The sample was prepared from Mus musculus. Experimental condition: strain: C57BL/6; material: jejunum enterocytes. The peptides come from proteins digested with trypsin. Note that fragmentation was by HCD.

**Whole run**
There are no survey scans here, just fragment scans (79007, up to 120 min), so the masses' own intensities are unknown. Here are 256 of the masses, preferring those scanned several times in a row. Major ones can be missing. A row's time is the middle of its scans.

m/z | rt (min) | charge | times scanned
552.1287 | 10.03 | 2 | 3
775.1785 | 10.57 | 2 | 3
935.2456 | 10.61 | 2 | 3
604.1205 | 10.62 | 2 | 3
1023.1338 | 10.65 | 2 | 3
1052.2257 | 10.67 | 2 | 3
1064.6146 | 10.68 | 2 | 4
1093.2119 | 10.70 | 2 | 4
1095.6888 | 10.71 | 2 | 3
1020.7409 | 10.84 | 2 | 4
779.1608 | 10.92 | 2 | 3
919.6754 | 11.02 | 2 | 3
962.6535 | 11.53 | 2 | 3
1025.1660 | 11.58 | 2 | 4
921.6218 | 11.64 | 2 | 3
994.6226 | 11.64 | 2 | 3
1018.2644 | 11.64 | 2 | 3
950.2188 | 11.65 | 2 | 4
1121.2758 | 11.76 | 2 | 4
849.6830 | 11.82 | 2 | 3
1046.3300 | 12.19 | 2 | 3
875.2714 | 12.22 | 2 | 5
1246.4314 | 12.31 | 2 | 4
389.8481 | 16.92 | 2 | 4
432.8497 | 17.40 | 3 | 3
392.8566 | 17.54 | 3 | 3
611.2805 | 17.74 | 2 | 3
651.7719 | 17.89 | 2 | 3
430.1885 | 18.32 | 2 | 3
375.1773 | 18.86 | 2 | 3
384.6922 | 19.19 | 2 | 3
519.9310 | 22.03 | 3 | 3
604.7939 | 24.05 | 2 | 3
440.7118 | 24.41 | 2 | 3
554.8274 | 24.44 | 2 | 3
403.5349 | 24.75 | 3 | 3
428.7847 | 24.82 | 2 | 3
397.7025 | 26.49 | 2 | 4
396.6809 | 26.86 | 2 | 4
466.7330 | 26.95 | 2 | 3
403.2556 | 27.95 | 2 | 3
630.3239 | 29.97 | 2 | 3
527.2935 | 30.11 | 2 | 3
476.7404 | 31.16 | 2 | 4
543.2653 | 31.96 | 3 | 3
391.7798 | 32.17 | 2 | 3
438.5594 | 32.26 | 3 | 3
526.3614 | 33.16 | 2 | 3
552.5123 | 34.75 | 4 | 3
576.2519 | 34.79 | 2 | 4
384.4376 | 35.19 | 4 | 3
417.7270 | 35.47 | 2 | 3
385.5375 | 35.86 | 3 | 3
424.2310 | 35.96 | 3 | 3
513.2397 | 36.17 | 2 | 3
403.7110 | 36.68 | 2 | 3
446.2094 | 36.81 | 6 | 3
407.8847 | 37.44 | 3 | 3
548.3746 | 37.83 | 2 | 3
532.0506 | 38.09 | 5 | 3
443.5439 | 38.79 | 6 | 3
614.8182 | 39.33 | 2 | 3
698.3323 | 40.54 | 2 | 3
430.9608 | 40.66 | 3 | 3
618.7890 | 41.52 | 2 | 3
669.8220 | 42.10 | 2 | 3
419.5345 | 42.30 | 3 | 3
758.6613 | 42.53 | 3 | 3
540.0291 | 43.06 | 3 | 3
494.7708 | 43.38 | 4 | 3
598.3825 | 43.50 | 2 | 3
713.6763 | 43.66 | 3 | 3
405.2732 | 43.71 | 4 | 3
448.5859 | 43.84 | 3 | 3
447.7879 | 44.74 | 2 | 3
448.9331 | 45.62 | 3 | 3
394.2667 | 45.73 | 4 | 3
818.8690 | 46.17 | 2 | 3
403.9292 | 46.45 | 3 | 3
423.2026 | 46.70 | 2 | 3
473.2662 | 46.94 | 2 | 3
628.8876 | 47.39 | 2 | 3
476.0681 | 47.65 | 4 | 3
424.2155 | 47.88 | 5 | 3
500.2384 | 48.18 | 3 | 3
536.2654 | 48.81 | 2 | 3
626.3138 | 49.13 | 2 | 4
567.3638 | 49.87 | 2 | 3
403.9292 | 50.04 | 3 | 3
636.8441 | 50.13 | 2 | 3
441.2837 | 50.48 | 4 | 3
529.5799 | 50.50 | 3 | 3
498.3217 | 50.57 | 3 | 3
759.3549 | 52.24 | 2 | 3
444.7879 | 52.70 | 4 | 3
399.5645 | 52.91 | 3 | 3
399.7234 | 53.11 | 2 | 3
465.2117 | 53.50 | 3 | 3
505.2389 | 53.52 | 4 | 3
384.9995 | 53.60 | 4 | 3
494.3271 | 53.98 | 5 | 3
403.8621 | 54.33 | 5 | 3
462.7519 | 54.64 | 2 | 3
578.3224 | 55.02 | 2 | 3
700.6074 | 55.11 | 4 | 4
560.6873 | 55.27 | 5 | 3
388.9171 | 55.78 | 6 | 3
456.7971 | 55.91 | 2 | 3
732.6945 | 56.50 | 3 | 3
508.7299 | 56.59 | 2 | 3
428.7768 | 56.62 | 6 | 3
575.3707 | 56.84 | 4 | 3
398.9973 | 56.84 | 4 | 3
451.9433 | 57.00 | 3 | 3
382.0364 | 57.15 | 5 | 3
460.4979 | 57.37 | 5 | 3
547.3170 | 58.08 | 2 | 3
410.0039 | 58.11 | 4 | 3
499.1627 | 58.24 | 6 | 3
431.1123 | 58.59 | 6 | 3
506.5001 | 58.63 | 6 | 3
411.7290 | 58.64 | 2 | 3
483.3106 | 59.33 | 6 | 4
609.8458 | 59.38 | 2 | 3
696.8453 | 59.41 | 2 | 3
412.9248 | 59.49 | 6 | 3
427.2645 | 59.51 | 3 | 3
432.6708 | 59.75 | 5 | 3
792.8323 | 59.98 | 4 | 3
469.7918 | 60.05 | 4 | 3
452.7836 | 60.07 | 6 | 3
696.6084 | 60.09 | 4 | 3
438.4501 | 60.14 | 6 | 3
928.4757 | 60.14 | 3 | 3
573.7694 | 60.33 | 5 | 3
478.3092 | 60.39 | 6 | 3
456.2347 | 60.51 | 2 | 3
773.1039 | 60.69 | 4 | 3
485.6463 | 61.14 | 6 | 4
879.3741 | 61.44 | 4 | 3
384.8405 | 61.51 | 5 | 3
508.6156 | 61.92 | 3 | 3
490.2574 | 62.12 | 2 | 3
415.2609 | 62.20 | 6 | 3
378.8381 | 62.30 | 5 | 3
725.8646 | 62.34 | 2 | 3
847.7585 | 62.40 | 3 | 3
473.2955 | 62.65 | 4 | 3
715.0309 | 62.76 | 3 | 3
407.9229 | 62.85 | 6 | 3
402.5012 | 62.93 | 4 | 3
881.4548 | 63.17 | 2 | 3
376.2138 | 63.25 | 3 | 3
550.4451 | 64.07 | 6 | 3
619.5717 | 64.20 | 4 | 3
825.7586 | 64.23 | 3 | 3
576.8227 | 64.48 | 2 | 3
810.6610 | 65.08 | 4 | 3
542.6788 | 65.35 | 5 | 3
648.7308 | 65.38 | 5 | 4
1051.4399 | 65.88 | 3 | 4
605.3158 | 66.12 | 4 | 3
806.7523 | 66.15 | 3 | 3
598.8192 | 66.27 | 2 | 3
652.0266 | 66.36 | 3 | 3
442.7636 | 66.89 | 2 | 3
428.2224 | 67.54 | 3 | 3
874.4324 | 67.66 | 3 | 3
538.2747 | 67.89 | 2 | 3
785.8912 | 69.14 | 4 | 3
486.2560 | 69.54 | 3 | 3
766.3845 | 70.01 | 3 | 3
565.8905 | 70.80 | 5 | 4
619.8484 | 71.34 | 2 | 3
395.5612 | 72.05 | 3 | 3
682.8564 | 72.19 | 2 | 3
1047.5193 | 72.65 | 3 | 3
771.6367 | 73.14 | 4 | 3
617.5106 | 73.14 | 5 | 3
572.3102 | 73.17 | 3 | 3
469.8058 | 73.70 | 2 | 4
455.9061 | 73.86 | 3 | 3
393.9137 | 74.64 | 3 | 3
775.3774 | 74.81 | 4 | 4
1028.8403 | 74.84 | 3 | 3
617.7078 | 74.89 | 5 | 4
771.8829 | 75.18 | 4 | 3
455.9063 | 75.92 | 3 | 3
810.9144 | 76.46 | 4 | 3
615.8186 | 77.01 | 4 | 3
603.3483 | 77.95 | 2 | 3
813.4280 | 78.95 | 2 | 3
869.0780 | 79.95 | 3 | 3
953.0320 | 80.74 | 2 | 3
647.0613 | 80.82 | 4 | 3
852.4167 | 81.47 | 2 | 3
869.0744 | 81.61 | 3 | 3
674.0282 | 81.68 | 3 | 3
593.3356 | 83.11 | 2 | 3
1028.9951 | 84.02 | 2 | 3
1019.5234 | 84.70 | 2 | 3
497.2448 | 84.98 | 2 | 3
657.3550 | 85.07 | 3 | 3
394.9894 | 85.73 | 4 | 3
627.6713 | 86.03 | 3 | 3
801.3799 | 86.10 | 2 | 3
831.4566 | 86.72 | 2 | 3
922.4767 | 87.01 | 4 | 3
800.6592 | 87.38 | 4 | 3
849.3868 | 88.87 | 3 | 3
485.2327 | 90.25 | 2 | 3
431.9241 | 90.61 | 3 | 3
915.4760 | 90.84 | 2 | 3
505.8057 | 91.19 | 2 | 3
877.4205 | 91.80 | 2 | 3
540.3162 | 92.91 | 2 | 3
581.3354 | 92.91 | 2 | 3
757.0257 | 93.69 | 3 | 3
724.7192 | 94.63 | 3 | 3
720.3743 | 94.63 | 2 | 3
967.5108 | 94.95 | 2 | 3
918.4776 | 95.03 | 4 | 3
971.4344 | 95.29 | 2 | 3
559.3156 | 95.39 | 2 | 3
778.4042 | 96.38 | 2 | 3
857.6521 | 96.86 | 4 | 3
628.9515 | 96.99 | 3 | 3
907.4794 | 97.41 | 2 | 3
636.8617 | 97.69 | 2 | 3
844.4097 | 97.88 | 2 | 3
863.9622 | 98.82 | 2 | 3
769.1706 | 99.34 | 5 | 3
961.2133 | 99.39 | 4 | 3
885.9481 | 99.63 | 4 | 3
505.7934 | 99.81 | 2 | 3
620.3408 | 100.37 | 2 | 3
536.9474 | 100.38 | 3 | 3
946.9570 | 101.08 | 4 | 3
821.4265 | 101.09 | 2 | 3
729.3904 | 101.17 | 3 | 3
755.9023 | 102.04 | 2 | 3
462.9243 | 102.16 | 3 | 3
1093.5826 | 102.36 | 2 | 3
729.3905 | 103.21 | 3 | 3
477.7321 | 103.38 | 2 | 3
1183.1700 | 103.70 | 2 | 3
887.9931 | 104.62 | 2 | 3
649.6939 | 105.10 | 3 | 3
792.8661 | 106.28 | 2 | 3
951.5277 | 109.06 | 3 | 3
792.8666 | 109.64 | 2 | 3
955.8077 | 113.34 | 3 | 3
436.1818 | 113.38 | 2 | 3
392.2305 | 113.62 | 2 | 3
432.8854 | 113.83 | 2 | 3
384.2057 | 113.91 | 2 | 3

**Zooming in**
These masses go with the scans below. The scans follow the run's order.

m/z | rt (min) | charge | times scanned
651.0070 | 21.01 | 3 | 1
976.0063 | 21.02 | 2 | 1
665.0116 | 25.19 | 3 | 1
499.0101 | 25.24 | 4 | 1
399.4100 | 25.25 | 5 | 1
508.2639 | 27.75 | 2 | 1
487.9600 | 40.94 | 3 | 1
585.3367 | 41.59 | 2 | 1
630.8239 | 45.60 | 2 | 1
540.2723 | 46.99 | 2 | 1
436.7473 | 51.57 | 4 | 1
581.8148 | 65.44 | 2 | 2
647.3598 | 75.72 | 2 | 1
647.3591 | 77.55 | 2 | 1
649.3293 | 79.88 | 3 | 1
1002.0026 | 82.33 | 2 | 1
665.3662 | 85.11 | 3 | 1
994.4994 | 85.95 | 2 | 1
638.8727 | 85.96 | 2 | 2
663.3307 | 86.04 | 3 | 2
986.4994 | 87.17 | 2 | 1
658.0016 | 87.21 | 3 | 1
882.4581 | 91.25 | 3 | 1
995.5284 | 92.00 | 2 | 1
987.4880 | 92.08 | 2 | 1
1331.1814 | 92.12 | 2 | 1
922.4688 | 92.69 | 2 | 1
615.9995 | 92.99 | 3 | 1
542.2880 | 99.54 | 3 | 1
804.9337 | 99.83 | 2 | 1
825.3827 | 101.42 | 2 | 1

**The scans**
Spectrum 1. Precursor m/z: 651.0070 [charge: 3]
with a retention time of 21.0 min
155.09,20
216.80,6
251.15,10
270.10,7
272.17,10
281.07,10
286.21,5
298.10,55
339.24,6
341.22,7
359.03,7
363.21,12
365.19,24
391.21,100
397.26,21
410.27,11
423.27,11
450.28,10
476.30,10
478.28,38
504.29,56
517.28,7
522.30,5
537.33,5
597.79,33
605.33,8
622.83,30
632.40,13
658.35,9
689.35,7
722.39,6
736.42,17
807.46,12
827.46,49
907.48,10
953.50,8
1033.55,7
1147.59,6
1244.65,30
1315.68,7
Fragment assignments: 272.17 is y2 +PR, 537.33 is y4 +HK, 736.42 is y7 +GAA, 807.46 is y8 +A, 1033.55 is y10 +PE, 517.28 is y10²⁺, 1147.59 is y12 +GG, 1244.65 is y13 +P, 622.83 is y13²⁺, 1315.68 is y14 +A, 658.35 is y14²⁺, 722.39 is y15²⁺ +K, 827.46 is y17²⁺ +PL, 907.48 is y18²⁺ +C(+57.02), 298.10 is b2 +HC(+57.02), 689.35 is b6-H2O, 270.10 is a2, 339.24 is internal PLK, 363.21 is internal HKP, 410.27 is internal PLKA
Best hit: HC(+57.02)PLKAPGGPEAGAAHKPR
Probability correct: 99%

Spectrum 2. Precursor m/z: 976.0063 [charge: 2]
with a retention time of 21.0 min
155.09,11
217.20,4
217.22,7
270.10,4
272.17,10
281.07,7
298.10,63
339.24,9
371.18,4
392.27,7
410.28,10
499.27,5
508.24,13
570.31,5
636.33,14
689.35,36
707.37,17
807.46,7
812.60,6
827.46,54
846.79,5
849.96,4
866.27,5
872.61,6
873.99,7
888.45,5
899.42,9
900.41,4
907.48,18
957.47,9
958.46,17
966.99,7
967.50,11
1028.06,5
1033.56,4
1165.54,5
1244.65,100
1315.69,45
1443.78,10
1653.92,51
Same neutral mass as scan 1, in a different charge state and at about the same time. The peaks in common include that scan's b2, y2, y8, y10, y13, y14, y17²⁺ and y18²⁺.
Fragment assignments: 272.17 is y2 +PR, 807.46 is y8, 1033.56 is y10 +PE, 1244.65 is y13 +PGG, 1315.69 is y14 +A, 1443.78 is y15 +K, 1653.92 is y17 +PL, 827.46 is y17²⁺, 907.48 is y18²⁺ +C(+57.02), 298.10 is b2 +HC(+57.02), 508.24 is b4 +PL, 636.33 is b5 +K, 707.37 is b6 +A, 689.35 is b6-H2O, 270.10 is a2, 967.50 is p-NH3²⁺, 339.24 is internal PLK, 410.28 is internal PLKA, 499.27 is internal C(+57.02)PLK
Best hit: HC(+57.02)PLKAPGGPEAGAAHKPR
Probability correct: 90%

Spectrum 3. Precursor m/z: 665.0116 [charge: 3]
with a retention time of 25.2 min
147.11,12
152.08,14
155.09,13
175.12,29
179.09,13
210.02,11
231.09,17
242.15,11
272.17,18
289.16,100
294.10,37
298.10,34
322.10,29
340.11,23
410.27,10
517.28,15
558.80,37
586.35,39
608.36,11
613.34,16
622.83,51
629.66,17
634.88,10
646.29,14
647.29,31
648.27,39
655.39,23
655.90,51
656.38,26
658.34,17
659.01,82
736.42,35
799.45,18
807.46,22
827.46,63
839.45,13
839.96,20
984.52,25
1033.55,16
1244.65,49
Against scan 1, the neutral mass is about 42.01 Da heavier. Shared peaks include scan 1's y7, y8, y10, y10²⁺, y13, y13²⁺, y14²⁺ and y17²⁺. Shifted by that mass: scan 1's b2 to 340.11.
Fragment assignments: 175.12 is y1 +R, 272.17 is y2 +P, 608.36 is y5 +AHK, 736.42 is y7 +GA, 807.46 is y8 +A, 1033.55 is y10 +PE, 517.28 is y10²⁺, 1244.65 is y13 +PGG, 622.83 is y13²⁺, 658.34 is y14²⁺ +A, 827.46 is y17²⁺ +PLK, 340.11 is b2 +(+42.01)-HC(+57.02), 322.10 is b2-H2O, 152.08 is a1, 659.01 is p-H2O³⁺, 410.27 is internal PLKA
Best hit: (+42.01)-HC(+57.02)PLKAPGGPEAGAAHKPR
Probability correct: 85%

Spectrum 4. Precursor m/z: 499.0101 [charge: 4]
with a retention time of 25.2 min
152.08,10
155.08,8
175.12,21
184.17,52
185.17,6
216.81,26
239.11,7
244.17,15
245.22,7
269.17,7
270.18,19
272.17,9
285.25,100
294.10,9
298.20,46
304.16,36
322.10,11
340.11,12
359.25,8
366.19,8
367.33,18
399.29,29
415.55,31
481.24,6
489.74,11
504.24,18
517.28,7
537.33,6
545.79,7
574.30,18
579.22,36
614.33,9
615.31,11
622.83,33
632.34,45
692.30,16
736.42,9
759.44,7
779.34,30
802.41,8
The same neutral mass as scan 3, in a different charge state and at about the same time. Shared peaks include that scan's b2, y1, y2, y7, y10²⁺ and y13²⁺.
Fragment assignments: 175.12 is y1 +R, 272.17 is y2 +P, 537.33 is y4 +HK, 269.17 is y4²⁺, 736.42 is y7 +GAA, 517.28 is y10²⁺ +PEA, 545.79 is y11²⁺ +G, 574.30 is y12²⁺ +G, 622.83 is y13²⁺ +P, 415.55 is y13³⁺, 340.11 is b2 +(+42.01)-HC(+57.02), 322.10 is b2-H2O, 366.19 is b6-H2O²⁺, 152.08 is a1
Best hit: (+42.01)-HC(+57.02)PLKAPGGPEAGAAHKPR
Probability correct: 85%

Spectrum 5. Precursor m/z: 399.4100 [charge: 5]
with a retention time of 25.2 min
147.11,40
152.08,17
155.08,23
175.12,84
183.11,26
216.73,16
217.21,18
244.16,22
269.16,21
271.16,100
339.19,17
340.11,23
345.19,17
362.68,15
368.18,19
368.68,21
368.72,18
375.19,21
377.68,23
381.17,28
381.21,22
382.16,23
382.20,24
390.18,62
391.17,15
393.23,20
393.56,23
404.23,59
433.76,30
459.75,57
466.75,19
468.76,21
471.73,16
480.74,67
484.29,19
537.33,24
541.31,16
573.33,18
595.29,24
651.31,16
Fragment assignments: 175.12 is y1 +R, 537.33 is y4 +HKP, 269.16 is y4²⁺, 368.72 is y7²⁺ +GAA, 404.23 is y8²⁺ +A, 468.76 is y9²⁺ +E, 345.19 is y10³⁺ +P, 340.11 is b2 +(+42.01)-HC(+57.02), 375.19 is b6²⁺, 480.74 is b9²⁺ +PGG, 459.75 is y9-H2O²⁺, 471.73 is b9-H2O²⁺, 152.08 is a1
Best hit: (+42.01)-HC(+57.02)PLKAPGGPEAGAAHKPR
Probability correct: 40%

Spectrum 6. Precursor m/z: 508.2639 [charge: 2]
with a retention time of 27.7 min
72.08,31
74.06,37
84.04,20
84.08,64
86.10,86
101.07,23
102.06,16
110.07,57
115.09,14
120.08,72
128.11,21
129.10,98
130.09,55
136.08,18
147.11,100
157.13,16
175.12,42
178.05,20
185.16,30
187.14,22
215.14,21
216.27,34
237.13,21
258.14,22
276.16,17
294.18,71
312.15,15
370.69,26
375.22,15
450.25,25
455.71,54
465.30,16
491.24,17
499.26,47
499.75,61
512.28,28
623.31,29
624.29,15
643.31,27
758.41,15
Fragment assignments: 147.11 is y1 +K, 276.16 is y2 +E, 375.22 is y3 +V, 512.28 is y4 +H, 758.41 is y6 +FV, 370.69 is b6²⁺, 129.10 is y1-H2O, 130.09 is y1-NH3, 258.14 is y2-H2O, 312.15 is b5-H2O²⁺, 101.07 is a1, 499.26 is p-H2O²⁺, 499.75 is p-NH3²⁺, 237.13 is internal VH, 72.08 is immonium V, 84.04 is immonium E-H2O, 84.08 is immonium K-NH3, 102.06 is immonium E, 110.07 is immonium H, 120.08 is immonium F
Best hit: QEFVHVEK
Probability correct: 99%

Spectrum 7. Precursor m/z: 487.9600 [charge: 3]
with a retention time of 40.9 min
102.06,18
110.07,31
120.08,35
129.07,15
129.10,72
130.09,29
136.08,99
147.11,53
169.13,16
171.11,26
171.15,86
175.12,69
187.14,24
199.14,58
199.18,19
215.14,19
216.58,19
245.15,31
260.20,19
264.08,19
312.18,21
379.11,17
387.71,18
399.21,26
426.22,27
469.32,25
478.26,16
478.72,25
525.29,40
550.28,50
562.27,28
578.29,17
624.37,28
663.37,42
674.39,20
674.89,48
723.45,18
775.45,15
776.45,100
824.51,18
Fragment assignments: 175.12 is y1 +R, 312.18 is y2 +H, 426.22 is y3 +N, 525.29 is y4 +V, 624.37 is y11²⁺, 674.89 is y12²⁺ +T, 215.14 is b2 +LT, 723.45 is b7, 824.51 is b8 +T, 187.14 is a2, 110.07 is immonium H
Best hit: LTIRPAATLVNHR
Probability correct: 99%

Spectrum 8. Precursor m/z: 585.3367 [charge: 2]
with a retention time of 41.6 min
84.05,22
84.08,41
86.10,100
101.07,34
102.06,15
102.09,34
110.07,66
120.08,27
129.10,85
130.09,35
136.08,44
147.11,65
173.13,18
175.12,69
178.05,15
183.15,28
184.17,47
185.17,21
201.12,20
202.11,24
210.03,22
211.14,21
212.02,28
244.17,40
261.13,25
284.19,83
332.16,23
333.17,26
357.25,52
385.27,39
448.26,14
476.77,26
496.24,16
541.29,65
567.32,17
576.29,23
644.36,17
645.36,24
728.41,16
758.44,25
Fragment assignments: 147.11 is y1 +K, 357.25 is y3 +PL, 728.41 is y6 +AYH, 201.12 is b2 +LS, 129.10 is y1-H2O, 130.09 is y1-NH3, 476.77 is y8-NH3²⁺, 173.13 is a2, 84.05 is immonium Q-NH3, 84.08 is immonium K-NH3, 86.10 is immonium L/I, 101.07 is immonium Q, 110.07 is immonium H, 136.08 is immonium Y
Best hit: LSQLAYHPLK
Probability correct: 90%

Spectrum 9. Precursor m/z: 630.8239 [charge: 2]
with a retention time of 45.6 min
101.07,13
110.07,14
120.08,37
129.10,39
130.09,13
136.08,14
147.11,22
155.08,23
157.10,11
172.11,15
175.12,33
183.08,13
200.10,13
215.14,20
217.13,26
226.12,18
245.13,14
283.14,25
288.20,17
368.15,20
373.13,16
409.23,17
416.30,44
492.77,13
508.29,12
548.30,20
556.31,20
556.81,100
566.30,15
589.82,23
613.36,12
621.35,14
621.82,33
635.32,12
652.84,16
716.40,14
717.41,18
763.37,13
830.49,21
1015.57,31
Fragment assignments: 175.12 is y1 +R, 635.32 is y5, 763.37 is y6 +Q, 200.10 is b2 +QA, 183.08 is b2-NH3, 368.15 is b5-NH3, 101.07 is a1, 172.11 is a2, 621.82 is p-H2O²⁺
Best hit: QAAGGLQAELM(+15.99)R
Probability correct: 90%

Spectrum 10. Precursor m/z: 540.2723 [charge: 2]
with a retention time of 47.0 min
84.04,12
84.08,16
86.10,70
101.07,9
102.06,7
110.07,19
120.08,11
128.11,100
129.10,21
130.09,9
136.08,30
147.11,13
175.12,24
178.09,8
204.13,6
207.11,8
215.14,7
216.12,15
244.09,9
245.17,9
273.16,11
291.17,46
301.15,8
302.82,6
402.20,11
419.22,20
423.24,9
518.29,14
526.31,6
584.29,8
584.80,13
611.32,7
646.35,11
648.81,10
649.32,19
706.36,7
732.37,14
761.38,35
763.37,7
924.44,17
Fragment assignments: 147.11 is y1 +K, 204.13 is y2 +G, 291.17 is y3 +S, 419.22 is y4 +Q, 518.29 is y5 +V, 646.35 is y6 +Q, 761.38 is y7 +D, 924.44 is y8 +Y, 129.10 is y1-H2O, 130.09 is y1-NH3, 273.16 is y3-H2O, 402.20 is y4-NH3, 301.15 is b2-H2O, 128.11 is a1, 244.09 is internal DQ, 84.04 is immonium Q-NH3, 84.08 is immonium K-NH3, 86.10 is immonium L/I, 101.07 is immonium Q, 136.08 is immonium Y
Best hit: (+42.01)-IYDQVQSGK
Probability correct: 85%

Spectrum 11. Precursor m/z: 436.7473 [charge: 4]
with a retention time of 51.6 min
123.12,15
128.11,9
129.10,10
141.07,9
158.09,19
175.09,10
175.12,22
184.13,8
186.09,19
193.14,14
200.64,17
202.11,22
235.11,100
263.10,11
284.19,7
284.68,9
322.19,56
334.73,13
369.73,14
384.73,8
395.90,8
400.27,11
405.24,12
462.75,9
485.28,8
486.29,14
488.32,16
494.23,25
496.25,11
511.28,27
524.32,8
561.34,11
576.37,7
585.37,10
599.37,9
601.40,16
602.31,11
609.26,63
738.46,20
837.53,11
Fragment assignments: 175.12 is y1 +R, 400.27 is y3 +PK, 200.64 is y3²⁺, 602.31 is y5 +SD, 158.09 is y1-NH3, 141.07 is a2
Best hit: (-17.03)-QGGLGPVNIPLISDPKR
Probability correct: 60%
Probable co-eluting peptide: NAGQVVHLTLVR/3 at m/z 436.26, with 186.09 is b2, 488.32 is y4, 601.40 is y5, 738.46 is y6, 837.53 is y7

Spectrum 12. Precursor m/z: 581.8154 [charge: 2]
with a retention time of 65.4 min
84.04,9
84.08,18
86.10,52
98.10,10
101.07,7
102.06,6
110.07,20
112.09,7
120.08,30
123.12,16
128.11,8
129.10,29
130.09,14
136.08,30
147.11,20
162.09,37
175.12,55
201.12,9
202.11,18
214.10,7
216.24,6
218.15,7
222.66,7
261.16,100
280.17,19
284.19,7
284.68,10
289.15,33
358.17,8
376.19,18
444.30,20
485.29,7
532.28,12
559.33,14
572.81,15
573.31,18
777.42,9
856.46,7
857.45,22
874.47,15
Fragment assignments: 175.12 is y1 +R, 444.30 is y3 +IR, 559.33 is y4 +D, 280.17 is y4²⁺, 874.47 is y7 +SLD, 289.15 is b2 +(+26.02)-VY, 376.19 is b3 +S, 856.46 is y7-H2O, 857.45 is y7-NH3, 358.17 is b3-H2O, 98.10 is a1, 261.16 is a2, 572.81 is p-H2O²⁺, 201.12 is internal SL, 86.10 is immonium L/I, 112.09 is immonium R-NH3, 136.08 is immonium Y, 573.31 is p-H2O²⁺ isotope
Best hit: (+26.02)-VYSLDDIRR
Probability correct: 45%

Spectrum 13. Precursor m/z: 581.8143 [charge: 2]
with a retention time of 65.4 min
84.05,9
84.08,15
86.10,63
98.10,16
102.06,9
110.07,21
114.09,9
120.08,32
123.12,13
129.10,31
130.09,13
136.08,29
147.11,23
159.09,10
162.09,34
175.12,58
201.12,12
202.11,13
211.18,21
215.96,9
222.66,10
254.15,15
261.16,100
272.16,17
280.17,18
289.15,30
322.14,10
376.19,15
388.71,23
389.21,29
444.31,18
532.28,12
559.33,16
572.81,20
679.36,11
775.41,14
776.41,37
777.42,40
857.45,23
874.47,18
Fragment assignments: 175.12 is y1 +R, 444.31 is y3 +IR, 559.33 is y4 +D, 280.17 is y4²⁺, 874.47 is y7 +SLD, 289.15 is b2 +(+26.02)-VY, 376.19 is b3 +S, 857.45 is y7-NH3, 98.10 is a1, 261.16 is a2, 572.81 is p-H2O²⁺, 201.12 is internal SL, 86.10 is immonium L/I, 136.08 is immonium Y
Best hit: (+26.02)-VYSLDDIRR
Probability correct: 55%

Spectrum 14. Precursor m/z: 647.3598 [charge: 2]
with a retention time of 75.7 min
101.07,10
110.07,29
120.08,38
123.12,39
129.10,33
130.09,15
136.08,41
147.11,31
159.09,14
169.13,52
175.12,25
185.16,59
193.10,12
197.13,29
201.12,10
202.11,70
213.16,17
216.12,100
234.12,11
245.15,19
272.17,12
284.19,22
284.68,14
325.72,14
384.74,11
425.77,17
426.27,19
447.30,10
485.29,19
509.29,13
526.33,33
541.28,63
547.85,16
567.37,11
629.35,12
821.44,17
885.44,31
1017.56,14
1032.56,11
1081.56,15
Fragment assignments: 147.11 is y1 +K, 885.44 is y7, 1081.56 is y9 +PV, 541.28 is y9²⁺, 213.16 is b2 +VL, 129.10 is y1-H2O, 130.09 is y1-NH3, 821.44 is y7-CH4SO, 1017.56 is y9-CH4SO, 509.29 is y9-CH4SO²⁺, 185.16 is a2, 136.08 is immonium Y
Best hit: VLPVYM(+15.99)N(+0.98)SLLK
Probability correct: 50%

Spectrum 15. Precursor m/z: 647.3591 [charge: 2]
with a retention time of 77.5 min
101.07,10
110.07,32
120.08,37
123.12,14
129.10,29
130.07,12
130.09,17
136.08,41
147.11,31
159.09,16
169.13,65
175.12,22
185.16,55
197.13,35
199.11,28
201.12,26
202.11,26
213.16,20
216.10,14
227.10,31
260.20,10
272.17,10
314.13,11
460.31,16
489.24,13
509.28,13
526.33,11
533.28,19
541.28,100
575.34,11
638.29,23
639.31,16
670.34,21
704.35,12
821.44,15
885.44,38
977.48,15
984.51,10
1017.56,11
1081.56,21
Fragment assignments: 147.11 is y1 +K, 260.20 is y2 +L, 460.31 is y4 +SL, 575.34 is y5 +N(+0.98), 885.44 is y7 +YM(+15.99), 984.51 is y8 +V, 1081.56 is y9 +P, 541.28 is y9²⁺, 213.16 is b2 +VL, 129.10 is y1-H2O, 130.09 is y1-NH3, 821.44 is y7-CH4SO, 1017.56 is y9-CH4SO, 509.28 is y9-CH4SO²⁺, 185.16 is a2, 136.08 is immonium Y
Best hit: VLPVYM(+15.99)N(+0.98)SLLK
Probability correct: 99%

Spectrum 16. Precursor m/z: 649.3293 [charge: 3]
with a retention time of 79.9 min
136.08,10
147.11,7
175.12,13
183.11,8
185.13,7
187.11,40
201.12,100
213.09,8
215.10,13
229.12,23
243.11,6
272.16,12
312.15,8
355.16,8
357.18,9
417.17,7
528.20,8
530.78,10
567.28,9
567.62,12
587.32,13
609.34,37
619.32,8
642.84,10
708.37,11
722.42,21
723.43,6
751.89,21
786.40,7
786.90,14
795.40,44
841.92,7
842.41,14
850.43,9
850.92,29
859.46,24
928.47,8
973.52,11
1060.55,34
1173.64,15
Fragment assignments: 175.12 is y1 +R, 609.34 is y5, 722.42 is y6 +I, 973.52 is y8 +NH, 1060.55 is y9 +S, 530.78 is y9²⁺, 1173.64 is y10 +L, 587.32 is y10²⁺, 708.37 is y12²⁺ +NQ, 751.89 is y13²⁺ +S, 795.40 is y14²⁺ +S, 229.12 is b2 +DL, 357.18 is b3 +Q, 642.84 is y11-NH3²⁺, 786.40 is y14-H2O²⁺, 786.90 is y14-NH3²⁺, 850.43 is y15-H2O²⁺, 850.92 is y15-NH3²⁺, 201.12 is a2, 243.11 is internal NQ, 417.17 is internal QSSN
Best hit: DLQSSNQLSNHISSLFR
Probability correct: 99%

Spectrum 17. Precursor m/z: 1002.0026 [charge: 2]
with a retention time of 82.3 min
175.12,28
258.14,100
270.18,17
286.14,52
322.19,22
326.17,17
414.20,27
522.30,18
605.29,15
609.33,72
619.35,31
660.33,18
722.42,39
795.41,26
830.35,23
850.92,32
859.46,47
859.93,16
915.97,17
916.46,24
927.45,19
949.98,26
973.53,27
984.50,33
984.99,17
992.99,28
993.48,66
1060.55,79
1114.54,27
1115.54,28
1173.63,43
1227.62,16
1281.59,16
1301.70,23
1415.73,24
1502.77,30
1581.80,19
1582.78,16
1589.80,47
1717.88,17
Compared with scan 16, the neutral mass is about 57.02 Da heavier. Shared peaks include that scan's y1, y5, y6, y8, y9, y10 and y14²⁺. Moved by the same mass: that scan's b2 to 286.14, b3 to 414.20.
Fragment assignments: 175.12 is y1 +R, 322.19 is y2 +F, 522.30 is y4 +SL, 609.33 is y5 +S, 722.42 is y6 +I, 973.53 is y8 +NH, 1060.55 is y9 +S, 1173.63 is y10 +L, 1301.70 is y11 +Q, 1415.73 is y12 +N, 1502.77 is y13 +S, 1589.80 is y14 +S, 795.41 is y14²⁺, 915.97 is y16²⁺ +LQ, 286.14 is b2 +(+57.02)-DL, 414.20 is b3 +Q, 830.35 is b7, 1281.59 is b11, 850.92 is y15-NH3²⁺, 258.14 is a2, 992.99 is p-H2O²⁺, 993.48 is p-NH3²⁺, 916.46 is y16²⁺ isotope
Best hit: (+57.02)-DLQSSNQLSNHISSLFR
Probability correct: 60%
Alternatives: D(+57.02)LQSSNQLSNHISSLFR (confidence 30%)
The site of the modification is ambiguous.

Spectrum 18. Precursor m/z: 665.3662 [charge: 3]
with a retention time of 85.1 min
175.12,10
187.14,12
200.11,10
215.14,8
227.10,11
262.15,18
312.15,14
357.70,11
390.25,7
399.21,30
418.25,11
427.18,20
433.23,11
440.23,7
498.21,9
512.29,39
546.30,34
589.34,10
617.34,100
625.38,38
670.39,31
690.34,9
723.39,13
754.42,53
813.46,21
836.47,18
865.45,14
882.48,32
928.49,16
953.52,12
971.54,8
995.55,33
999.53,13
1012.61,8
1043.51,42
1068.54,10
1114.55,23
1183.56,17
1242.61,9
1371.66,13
Fragment assignments: no ion series assigned
Best hit: no confident match

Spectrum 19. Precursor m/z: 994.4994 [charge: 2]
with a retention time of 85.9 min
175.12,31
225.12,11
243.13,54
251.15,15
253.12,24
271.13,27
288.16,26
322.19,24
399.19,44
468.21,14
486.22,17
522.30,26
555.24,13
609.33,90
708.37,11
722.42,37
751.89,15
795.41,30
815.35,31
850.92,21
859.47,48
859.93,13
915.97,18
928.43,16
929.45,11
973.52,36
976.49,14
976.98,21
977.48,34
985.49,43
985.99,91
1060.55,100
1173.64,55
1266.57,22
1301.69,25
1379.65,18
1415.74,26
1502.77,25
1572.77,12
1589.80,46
Compared with scan 16, the neutral mass is about 42.02 Da heavier. The peaks in common include that scan's y5, y6, y8, y9, y10, y12²⁺, y13²⁺ and y14²⁺. Shifted by that mass: scan 16's b3 to 399.19.
Fragment assignments: 175.12 is y1 +R, 322.19 is y2 +F, 522.30 is y4 +SL, 609.33 is y5 +S, 722.42 is y6 +I, 859.47 is y7 +H, 973.52 is y8 +N, 1060.55 is y9 +S, 1173.64 is y10 +L, 1301.69 is y11 +Q, 1415.74 is y12 +N, 708.37 is y12²⁺, 1502.77 is y13 +S, 751.89 is y13²⁺, 1589.80 is y14 +S, 795.41 is y14²⁺, 915.97 is y16²⁺ +LQ, 271.13 is b2 +(+42.01)-DL, 399.19 is b3 +Q, 486.22 is b4 +S, 815.35 is b7 +SNQ, 928.43 is b8 +L, 1266.57 is b11 +SNH, 1379.65 is b12 +I, 1572.77 is y14-NH3, 850.92 is y15-NH3²⁺, 253.12 is b2-H2O, 468.21 is b4-H2O, 555.24 is b5-H2O, 243.13 is a2, 985.49 is p-H2O²⁺, 985.99 is p-NH3²⁺, 251.15 is internal HI, 288.16 is internal ISS
Best hit: (+42.01)-DLQSSNQLSNHISSLFR
Probability correct: 90%

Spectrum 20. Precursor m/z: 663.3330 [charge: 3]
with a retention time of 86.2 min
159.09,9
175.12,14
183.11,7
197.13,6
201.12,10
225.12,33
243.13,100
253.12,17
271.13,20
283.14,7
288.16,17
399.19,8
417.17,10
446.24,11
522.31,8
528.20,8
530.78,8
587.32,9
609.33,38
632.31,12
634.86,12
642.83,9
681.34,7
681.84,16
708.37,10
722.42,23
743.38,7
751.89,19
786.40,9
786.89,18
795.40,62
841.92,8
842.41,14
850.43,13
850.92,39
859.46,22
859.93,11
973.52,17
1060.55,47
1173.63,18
Same neutral mass as scan 19, in a different charge state and at about the same time. Shared peaks include that scan's y5, y6, y8, y9, y10, y12²⁺, y13²⁺ and y14²⁺.
Fragment assignments: 175.12 is y1 +R, 522.31 is y4 +SLF, 609.33 is y5 +S, 722.42 is y6 +I, 973.52 is y8 +NH, 1060.55 is y9 +S, 530.78 is y9²⁺, 1173.63 is y10 +L, 587.32 is y10²⁺, 708.37 is y12²⁺ +NQ, 751.89 is y13²⁺ +S, 795.40 is y14²⁺ +S, 271.13 is b2 +(+42.01)-DL, 399.19 is b3 +Q, 642.83 is y11-NH3²⁺, 743.38 is y13-NH3²⁺, 786.40 is y14-H2O²⁺, 786.89 is y14-NH3²⁺, 850.43 is y15-H2O²⁺, 850.92 is y15-NH3²⁺, 253.12 is b2-H2O, 243.13 is a2, 183.11 is internal LS-H2O, 201.12 is internal LS, 288.16 is internal ISS, 417.17 is internal QSSN
Best hit: (+42.01)-DLQSSNQLSNHISSLFR
Probability correct: 85%

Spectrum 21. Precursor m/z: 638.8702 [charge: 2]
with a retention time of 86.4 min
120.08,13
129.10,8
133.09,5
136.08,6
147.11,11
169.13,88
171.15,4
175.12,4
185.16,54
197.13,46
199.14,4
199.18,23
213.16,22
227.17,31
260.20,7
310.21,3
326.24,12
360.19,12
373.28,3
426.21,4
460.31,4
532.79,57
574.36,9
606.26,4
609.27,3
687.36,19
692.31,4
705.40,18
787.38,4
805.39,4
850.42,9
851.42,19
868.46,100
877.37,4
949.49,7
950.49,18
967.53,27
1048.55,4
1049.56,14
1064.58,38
Against scan 15, the neutral mass is about 16.98 Da lighter. The peaks in common include that scan's b2, y1, y2 and y4. Moved by the same mass, divided by the ion's charge: that scan's y7 to 868.46, y8 to 967.53, y9 to 1064.58, y9²⁺ to 532.79.
Fragment assignments: 147.11 is y1 +K, 260.20 is y2 +L, 373.28 is y3 +L, 460.31 is y4 +S, 574.36 is y5 +N, 705.40 is y6 +M, 868.46 is y7 +Y, 967.53 is y8 +V, 1064.58 is y9 +P, 532.79 is y9²⁺, 213.16 is b2 +VL, 310.21 is b3 +P, 129.10 is y1-H2O, 851.42 is y7-NH3, 185.16 is a2, 169.13 is internal PV-CO, 197.13 is internal PV, 360.19 is internal PVY, 692.31 is internal PVYMNS, 136.08 is immonium Y
Best hit: VLPVYMNSLLK
Probability correct: 99%
Probable co-eluting peptide: LLVVYPWTQR/2 at m/z 637.87, with 175.12 is y1, 227.17 is b2, 326.24 is b3, 687.36 is y5, 850.42 is y6, 949.49 is y7, 1048.55 is y8

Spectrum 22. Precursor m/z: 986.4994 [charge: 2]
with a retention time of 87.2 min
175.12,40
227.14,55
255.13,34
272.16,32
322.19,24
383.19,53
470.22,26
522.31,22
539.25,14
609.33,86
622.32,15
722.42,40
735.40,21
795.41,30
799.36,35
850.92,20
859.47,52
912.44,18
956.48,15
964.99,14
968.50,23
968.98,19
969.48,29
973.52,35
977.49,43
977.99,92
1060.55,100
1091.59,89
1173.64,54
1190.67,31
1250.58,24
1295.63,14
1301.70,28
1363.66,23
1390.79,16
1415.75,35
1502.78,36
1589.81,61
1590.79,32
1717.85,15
Relative to scan 16, the neutral mass is about 26.02 Da heavier. Shared peaks include scan 16's y1, y5, y6, y8, y9, y10 and y14²⁺. Moved by the same mass: scan 16's b2 to 255.13, b3 to 383.19.
Fragment assignments: 175.12 is y1 +R, 322.19 is y2 +F, 522.31 is y4 +SL, 609.33 is y5 +S, 722.42 is y6 +I, 859.47 is y7 +H, 973.52 is y8 +N, 1060.55 is y9 +S, 1173.64 is y10 +L, 1301.70 is y11 +Q, 1415.75 is y12 +N, 1502.78 is y13 +S, 1589.81 is y14 +S, 795.41 is y14²⁺, 1717.85 is y15 +Q, 255.13 is b2 +(+26.02)-DL, 383.19 is b3 +Q, 470.22 is b4 +S, 799.36 is b7 +SNQ, 912.44 is b8 +L, 1250.58 is b11 +SNH, 1363.66 is b12 +I, 956.48 is y8-NH3, 850.92 is y15-NH3²⁺, 539.25 is b5-H2O, 227.14 is a2, 977.49 is p-H2O²⁺, 977.99 is p-NH3²⁺
Best hit: (+26.02)-DLQSSNQLSNHISSLFR
Probability correct: 85%

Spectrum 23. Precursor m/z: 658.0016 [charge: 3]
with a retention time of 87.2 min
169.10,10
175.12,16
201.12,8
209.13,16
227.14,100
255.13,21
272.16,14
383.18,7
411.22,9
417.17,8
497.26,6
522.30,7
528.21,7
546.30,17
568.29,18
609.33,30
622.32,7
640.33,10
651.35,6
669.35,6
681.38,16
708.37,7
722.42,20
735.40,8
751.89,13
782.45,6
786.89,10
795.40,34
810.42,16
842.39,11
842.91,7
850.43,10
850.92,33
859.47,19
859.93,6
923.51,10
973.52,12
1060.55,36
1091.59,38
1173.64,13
Same neutral mass as scan 22, in a different charge state and at about the same time. Recurring here: scan 22's y1, y4, y5, y6, y8, y9, y10 and y14²⁺.
Fragment assignments: 175.12 is y1 +R, 522.30 is y4 +SLF, 609.33 is y5 +S, 722.42 is y6 +I, 973.52 is y8 +NH, 1060.55 is y9 +S, 1173.64 is y10 +L, 651.35 is y11²⁺ +Q, 708.37 is y12²⁺ +N, 751.89 is y13²⁺ +S, 795.40 is y14²⁺ +S, 255.13 is b2 +(+26.02)-DL, 786.89 is y14-NH3²⁺, 850.43 is y15-H2O²⁺, 850.92 is y15-NH3²⁺, 227.14 is a2, 201.12 is internal LS, 417.17 is internal QSSN
Best hit: (+26.02)-DLQSSNQLSNHISSLFR
Probability correct: 85%

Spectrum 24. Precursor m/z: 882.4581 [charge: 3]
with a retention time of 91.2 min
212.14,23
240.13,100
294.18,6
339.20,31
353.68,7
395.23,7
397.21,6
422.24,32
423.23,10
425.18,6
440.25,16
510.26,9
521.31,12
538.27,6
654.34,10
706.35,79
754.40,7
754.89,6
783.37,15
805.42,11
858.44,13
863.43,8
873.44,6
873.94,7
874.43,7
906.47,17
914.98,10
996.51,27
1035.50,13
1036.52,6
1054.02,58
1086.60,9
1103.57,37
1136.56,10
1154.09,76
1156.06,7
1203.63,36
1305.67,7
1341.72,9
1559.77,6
Fragment assignments: 538.27 is y4, 706.35 is y6 +PA, 353.68 is y6²⁺, 805.42 is y7 +V, 906.47 is y8 +T, 1136.56 is y10 +TE, 1559.77 is y15, 858.44 is y16²⁺ +R, 914.98 is y17²⁺ +I, 996.51 is y18²⁺ +Y, 1054.02 is y19²⁺ +D, 1103.57 is y20²⁺ +V, 1154.09 is y21²⁺ +T, 1203.63 is y22²⁺ +V, 240.13 is b2 +(+26.02)-VN, 339.20 is b3 +V, 440.25 is b4 +T, 654.34 is b6 +VD, 1086.60 is b9 +YIR, 1341.72 is b12 +PAS, 422.24 is b4-H2O, 521.31 is b5-H2O, 212.14 is a2
Best hit: (+26.02)-VNVTVDYIRPASPATETVPAFSER
Probability correct: 85%

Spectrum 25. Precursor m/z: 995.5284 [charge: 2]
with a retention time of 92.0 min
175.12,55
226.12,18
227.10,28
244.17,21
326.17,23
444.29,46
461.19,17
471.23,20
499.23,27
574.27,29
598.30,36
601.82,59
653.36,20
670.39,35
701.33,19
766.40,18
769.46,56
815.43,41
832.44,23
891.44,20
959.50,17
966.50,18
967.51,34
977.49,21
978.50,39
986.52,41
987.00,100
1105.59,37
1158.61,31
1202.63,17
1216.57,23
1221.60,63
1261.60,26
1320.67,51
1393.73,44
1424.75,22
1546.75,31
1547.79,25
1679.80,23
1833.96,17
Fragment assignments: no ion series assigned
Best hit: none found

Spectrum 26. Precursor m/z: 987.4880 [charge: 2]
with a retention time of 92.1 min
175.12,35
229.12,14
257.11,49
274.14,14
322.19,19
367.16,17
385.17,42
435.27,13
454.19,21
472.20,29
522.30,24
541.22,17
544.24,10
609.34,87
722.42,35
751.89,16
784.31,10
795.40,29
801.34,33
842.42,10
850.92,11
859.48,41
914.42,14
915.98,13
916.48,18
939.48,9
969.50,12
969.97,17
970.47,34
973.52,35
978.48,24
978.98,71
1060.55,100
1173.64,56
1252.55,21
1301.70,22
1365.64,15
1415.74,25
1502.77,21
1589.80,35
Against scan 16, this peptide measures about 28.00 Da heavier. The peaks in common include that scan's y1, y5, y6, y8, y9, y10, y13²⁺ and y14²⁺. Shifted by that mass: that scan's b2 to 257.11, b3 to 385.17.
Fragment assignments: 175.12 is y1 +R, 322.19 is y2 +F, 435.27 is y3 +L, 522.30 is y4 +S, 609.34 is y5 +S, 722.42 is y6 +I, 859.48 is y7 +H, 973.52 is y8 +N, 1060.55 is y9 +S, 1173.64 is y10 +L, 1301.70 is y11 +Q, 1415.74 is y12 +N, 1502.77 is y13 +S, 751.89 is y13²⁺, 1589.80 is y14 +S, 795.40 is y14²⁺, 915.98 is y16²⁺ +LQ, 257.11 is b2 +(+27.99)-DL, 385.17 is b3 +Q, 472.20 is b4 +S, 801.34 is b7 +SNQ, 914.42 is b8 +L, 1252.55 is b11 +SNH, 1365.64 is b12 +I, 850.92 is y15-NH3²⁺, 367.16 is b3-H2O, 454.19 is b4-H2O, 541.22 is b5-H2O, 784.31 is b7-NH3, 229.12 is a2, 978.48 is p-H2O²⁺, 978.98 is p-NH3²⁺, 916.48 is y16²⁺ isotope
Best hit: (+27.99)-DLQSSNQLSNHISSLFR
Probability correct: 85%

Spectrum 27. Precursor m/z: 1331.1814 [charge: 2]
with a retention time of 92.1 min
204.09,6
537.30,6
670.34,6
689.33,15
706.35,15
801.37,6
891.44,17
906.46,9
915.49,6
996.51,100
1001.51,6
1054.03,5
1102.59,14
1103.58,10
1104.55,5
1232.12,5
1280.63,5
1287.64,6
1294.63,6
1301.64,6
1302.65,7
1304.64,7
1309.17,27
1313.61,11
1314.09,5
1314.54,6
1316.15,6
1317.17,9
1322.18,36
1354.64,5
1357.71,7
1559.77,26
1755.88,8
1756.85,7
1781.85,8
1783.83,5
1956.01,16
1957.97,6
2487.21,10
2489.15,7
Fragment assignments: 706.35 is y6, 906.46 is y8 +TV, 1304.64 is y12, 1559.77 is y15 +PAS, 996.51 is y18²⁺ +YIR, 1054.03 is y19²⁺ +D, 1103.58 is y20²⁺ +V, 670.34 is b6, 1102.59 is b9 +YIR, 1357.71 is b12 +PAS, 1755.88 is b16, 1956.01 is b18 +TV, 2487.21 is b23, 689.33 is y6-NH3, 1287.64 is y12-NH3, 537.30 is b5-H2O, 1322.18 is p-H2O²⁺
Best hit: (+42.01)-VNVTVDYIRPASPATETVPAFSER
Probability correct: 25%

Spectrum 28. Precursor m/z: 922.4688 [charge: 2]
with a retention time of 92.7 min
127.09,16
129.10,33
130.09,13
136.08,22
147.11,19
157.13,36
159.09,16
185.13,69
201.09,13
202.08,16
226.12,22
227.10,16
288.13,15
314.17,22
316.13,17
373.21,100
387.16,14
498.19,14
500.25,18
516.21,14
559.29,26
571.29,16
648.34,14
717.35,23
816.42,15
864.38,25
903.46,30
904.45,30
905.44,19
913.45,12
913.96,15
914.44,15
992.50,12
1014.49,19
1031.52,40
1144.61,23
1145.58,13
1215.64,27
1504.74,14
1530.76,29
Fragment assignments: 147.11 is y1 +K, 373.21 is y3 +PE, 559.29 is y4 +W, 717.35 is y6 +SA, 816.42 is y7 +V, 903.46 is y8 +S, 1031.52 is y9 +Q, 1144.61 is y10 +I, 1215.64 is y11 +A, 1530.76 is y13 +WE, 185.13 is b2 +LA, 314.17 is b3 +E, 500.25 is b4 +W, 129.10 is y1-H2O, 130.09 is y1-NH3, 1014.49 is y9-NH3, 157.13 is a2, 913.45 is p-H2O²⁺, 913.96 is p-NH3²⁺, 201.09 is internal AE, 227.10 is internal PE, 387.16 is internal AEW, 516.21 is internal AEWE, 159.09 is immonium W
Best hit: LAEWEAIQSVSAWPEK
Probability correct: 75%

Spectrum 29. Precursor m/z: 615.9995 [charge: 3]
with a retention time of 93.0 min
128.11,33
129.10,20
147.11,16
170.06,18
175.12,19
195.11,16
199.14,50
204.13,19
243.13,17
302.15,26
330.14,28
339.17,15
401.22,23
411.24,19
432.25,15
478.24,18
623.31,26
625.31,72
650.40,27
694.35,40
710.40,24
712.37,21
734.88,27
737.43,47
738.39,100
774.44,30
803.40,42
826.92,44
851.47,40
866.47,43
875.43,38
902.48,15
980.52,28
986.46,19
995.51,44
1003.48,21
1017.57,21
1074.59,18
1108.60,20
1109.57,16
Fragment assignments: 147.11 is y1 +K, 650.40 is y5, 737.43 is y6 +S, 866.47 is y7 +E, 995.51 is y8 +E, 1108.60 is y9 +L, 478.24 is b4, 625.31 is b5 +F, 738.39 is b6 +L, 851.47 is b7 +L, 980.52 is b8 +E, 129.10 is y1-H2O, 710.40 is a6
Best hit: RGELFLLEESSIFRK and a sodium ion in place of a proton (+21.982 Da), position not fixed by the fragments
Probability correct: 90%

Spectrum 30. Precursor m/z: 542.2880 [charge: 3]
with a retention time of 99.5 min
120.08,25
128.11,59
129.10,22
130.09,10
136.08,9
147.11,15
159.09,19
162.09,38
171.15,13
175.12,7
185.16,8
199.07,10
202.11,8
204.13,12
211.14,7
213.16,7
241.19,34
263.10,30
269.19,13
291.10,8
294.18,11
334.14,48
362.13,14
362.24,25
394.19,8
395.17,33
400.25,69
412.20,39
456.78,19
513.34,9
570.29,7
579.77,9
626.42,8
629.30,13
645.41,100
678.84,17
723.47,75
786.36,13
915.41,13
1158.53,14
Fragment assignments: 147.11 is y1 +K, 294.18 is y2 +F, 570.29 is y4 +EF, 786.36 is y6 +TD, 915.41 is y7 +E, 1158.53 is y9 +DK, 579.77 is y9²⁺, 629.30 is y10²⁺ +V, 678.84 is y11²⁺ +V, 269.19 is b2 +(+42.01)-LL, 129.10 is y1-H2O, 130.09 is y1-NH3, 128.11 is a1, 241.19 is a2, 120.08 is immonium F
Best hit: (+42.01)-LLVVDKETDEFFK
Probability correct: 70%

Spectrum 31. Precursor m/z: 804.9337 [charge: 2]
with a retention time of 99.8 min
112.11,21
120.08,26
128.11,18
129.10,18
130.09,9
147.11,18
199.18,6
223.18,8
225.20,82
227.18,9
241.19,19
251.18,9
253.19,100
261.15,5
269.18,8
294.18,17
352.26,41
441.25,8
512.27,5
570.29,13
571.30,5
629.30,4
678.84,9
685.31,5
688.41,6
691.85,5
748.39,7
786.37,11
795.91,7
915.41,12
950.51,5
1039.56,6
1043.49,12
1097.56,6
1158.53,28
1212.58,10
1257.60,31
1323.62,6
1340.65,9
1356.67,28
Fragment assignments: 147.11 is y1 +K, 294.18 is y2 +F, 441.25 is y3 +F, 570.29 is y4 +E, 685.31 is y5 +D, 786.37 is y6 +T, 915.41 is y7 +E, 1043.49 is y8 +K, 1158.53 is y9 +D, 1257.60 is y10 +V, 629.30 is y10²⁺, 1356.67 is y11 +V, 678.84 is y11²⁺, 253.19 is b2 +(+26.02)-LL, 352.26 is b3 +V, 1039.56 is b9, 129.10 is y1-H2O, 130.09 is y1-NH3, 112.11 is a1, 225.20 is a2, 795.91 is p-H2O²⁺, 120.08 is immonium F
Best hit: (+26.02)-LLVVDKETDEFFK
Probability correct: 65%

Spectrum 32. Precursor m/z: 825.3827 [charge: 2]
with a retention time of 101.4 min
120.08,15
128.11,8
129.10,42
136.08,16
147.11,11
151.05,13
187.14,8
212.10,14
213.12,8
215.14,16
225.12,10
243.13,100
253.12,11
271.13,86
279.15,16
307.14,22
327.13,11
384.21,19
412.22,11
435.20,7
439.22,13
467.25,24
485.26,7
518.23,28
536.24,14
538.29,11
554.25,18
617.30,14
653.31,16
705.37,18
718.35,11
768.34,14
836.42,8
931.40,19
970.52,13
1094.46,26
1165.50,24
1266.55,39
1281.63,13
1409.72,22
Fragment assignments: 147.11 is y1 +K, 439.22 is y3 +YE, 554.25 is y4 +D, 653.31 is y5 +V, 768.34 is y6 +D, 931.40 is y7 +Y, 1094.46 is y8 +Y, 1165.50 is y9 +A, 1266.55 is y10 +T, 271.13 is b2 +(+42.01)-DL, 384.21 is b3 +L, 485.26 is b4 +T, 129.10 is y1-H2O, 253.12 is b2-H2O, 467.25 is b4-H2O, 538.29 is b5-H2O, 243.13 is a2, 187.14 is internal LT-CO, 215.14 is internal LT, 136.08 is immonium Y
Best hit: (+42.01)-DLLTAYYDVDYEK
Probability correct: 80%

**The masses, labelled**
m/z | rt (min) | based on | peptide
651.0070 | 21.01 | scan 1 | HC(+57.02)PLKAPGGPEAGAAHKPR
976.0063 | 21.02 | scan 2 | HC(+57.02)PLKAPGGPEAGAAHKPR
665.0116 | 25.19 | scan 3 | (+42.01)-HC(+57.02)PLKAPGGPEAGAAHKPR
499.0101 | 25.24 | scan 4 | (+42.01)-HC(+57.02)PLKAPGGPEAGAAHKPR
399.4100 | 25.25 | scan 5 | (+42.01)-HC(+57.02)PLKAPGGPEAGAAHKPR (only a guess)
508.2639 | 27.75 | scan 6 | QEFVHVEK
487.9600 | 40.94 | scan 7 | LTIRPAATLVNHR
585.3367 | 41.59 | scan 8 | LSQLAYHPLK
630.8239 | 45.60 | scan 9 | QAAGGLQAELM(+15.99)R
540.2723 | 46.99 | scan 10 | (+42.01)-IYDQVQSGK
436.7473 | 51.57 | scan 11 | (-17.03)-QGGLGPVNIPLISDPKR (uncertain)
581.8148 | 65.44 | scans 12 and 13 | (+26.02)-VYSLDDIRR (uncertain)
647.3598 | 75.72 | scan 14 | VLPVYM(+15.99)N(+0.98)SLLK (only a guess)
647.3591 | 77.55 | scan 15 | VLPVYM(+15.99)N(+0.98)SLLK
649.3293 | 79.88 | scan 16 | DLQSSNQLSNHISSLFR
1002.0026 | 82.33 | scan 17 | (+57.02)-DLQSSNQLSNHISSLFR (site uncertain)
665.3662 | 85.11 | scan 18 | unknown
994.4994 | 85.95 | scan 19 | (+42.01)-DLQSSNQLSNHISSLFR
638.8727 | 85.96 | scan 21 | VLPVYMNSLLK
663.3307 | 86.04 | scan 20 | (+42.01)-DLQSSNQLSNHISSLFR
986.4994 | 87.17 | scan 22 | (+26.02)-DLQSSNQLSNHISSLFR
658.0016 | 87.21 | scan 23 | (+26.02)-DLQSSNQLSNHISSLFR
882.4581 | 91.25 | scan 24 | (+26.02)-VNVTVDYIRPASPATETVPAFSER
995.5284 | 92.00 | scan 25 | unknown
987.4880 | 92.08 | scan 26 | (+27.99)-DLQSSNQLSNHISSLFR
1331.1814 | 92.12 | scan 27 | (+42.01)-VNVTVDYIRPASPATETVPAFSER (only a guess)
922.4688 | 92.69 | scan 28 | LAEWEAIQSVSAWPEK (uncertain)
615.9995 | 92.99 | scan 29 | RGELFLLEESSIFRK and a sodium ion in place of a proton (+21.982 Da), position not fixed by the fragments
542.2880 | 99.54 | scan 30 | (+42.01)-LLVVDKETDEFFK (uncertain)
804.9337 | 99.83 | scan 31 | (+26.02)-LLVVDKETDEFFK (uncertain)
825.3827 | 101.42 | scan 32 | (+42.01)-DLLTAYYDVDYEK (uncertain)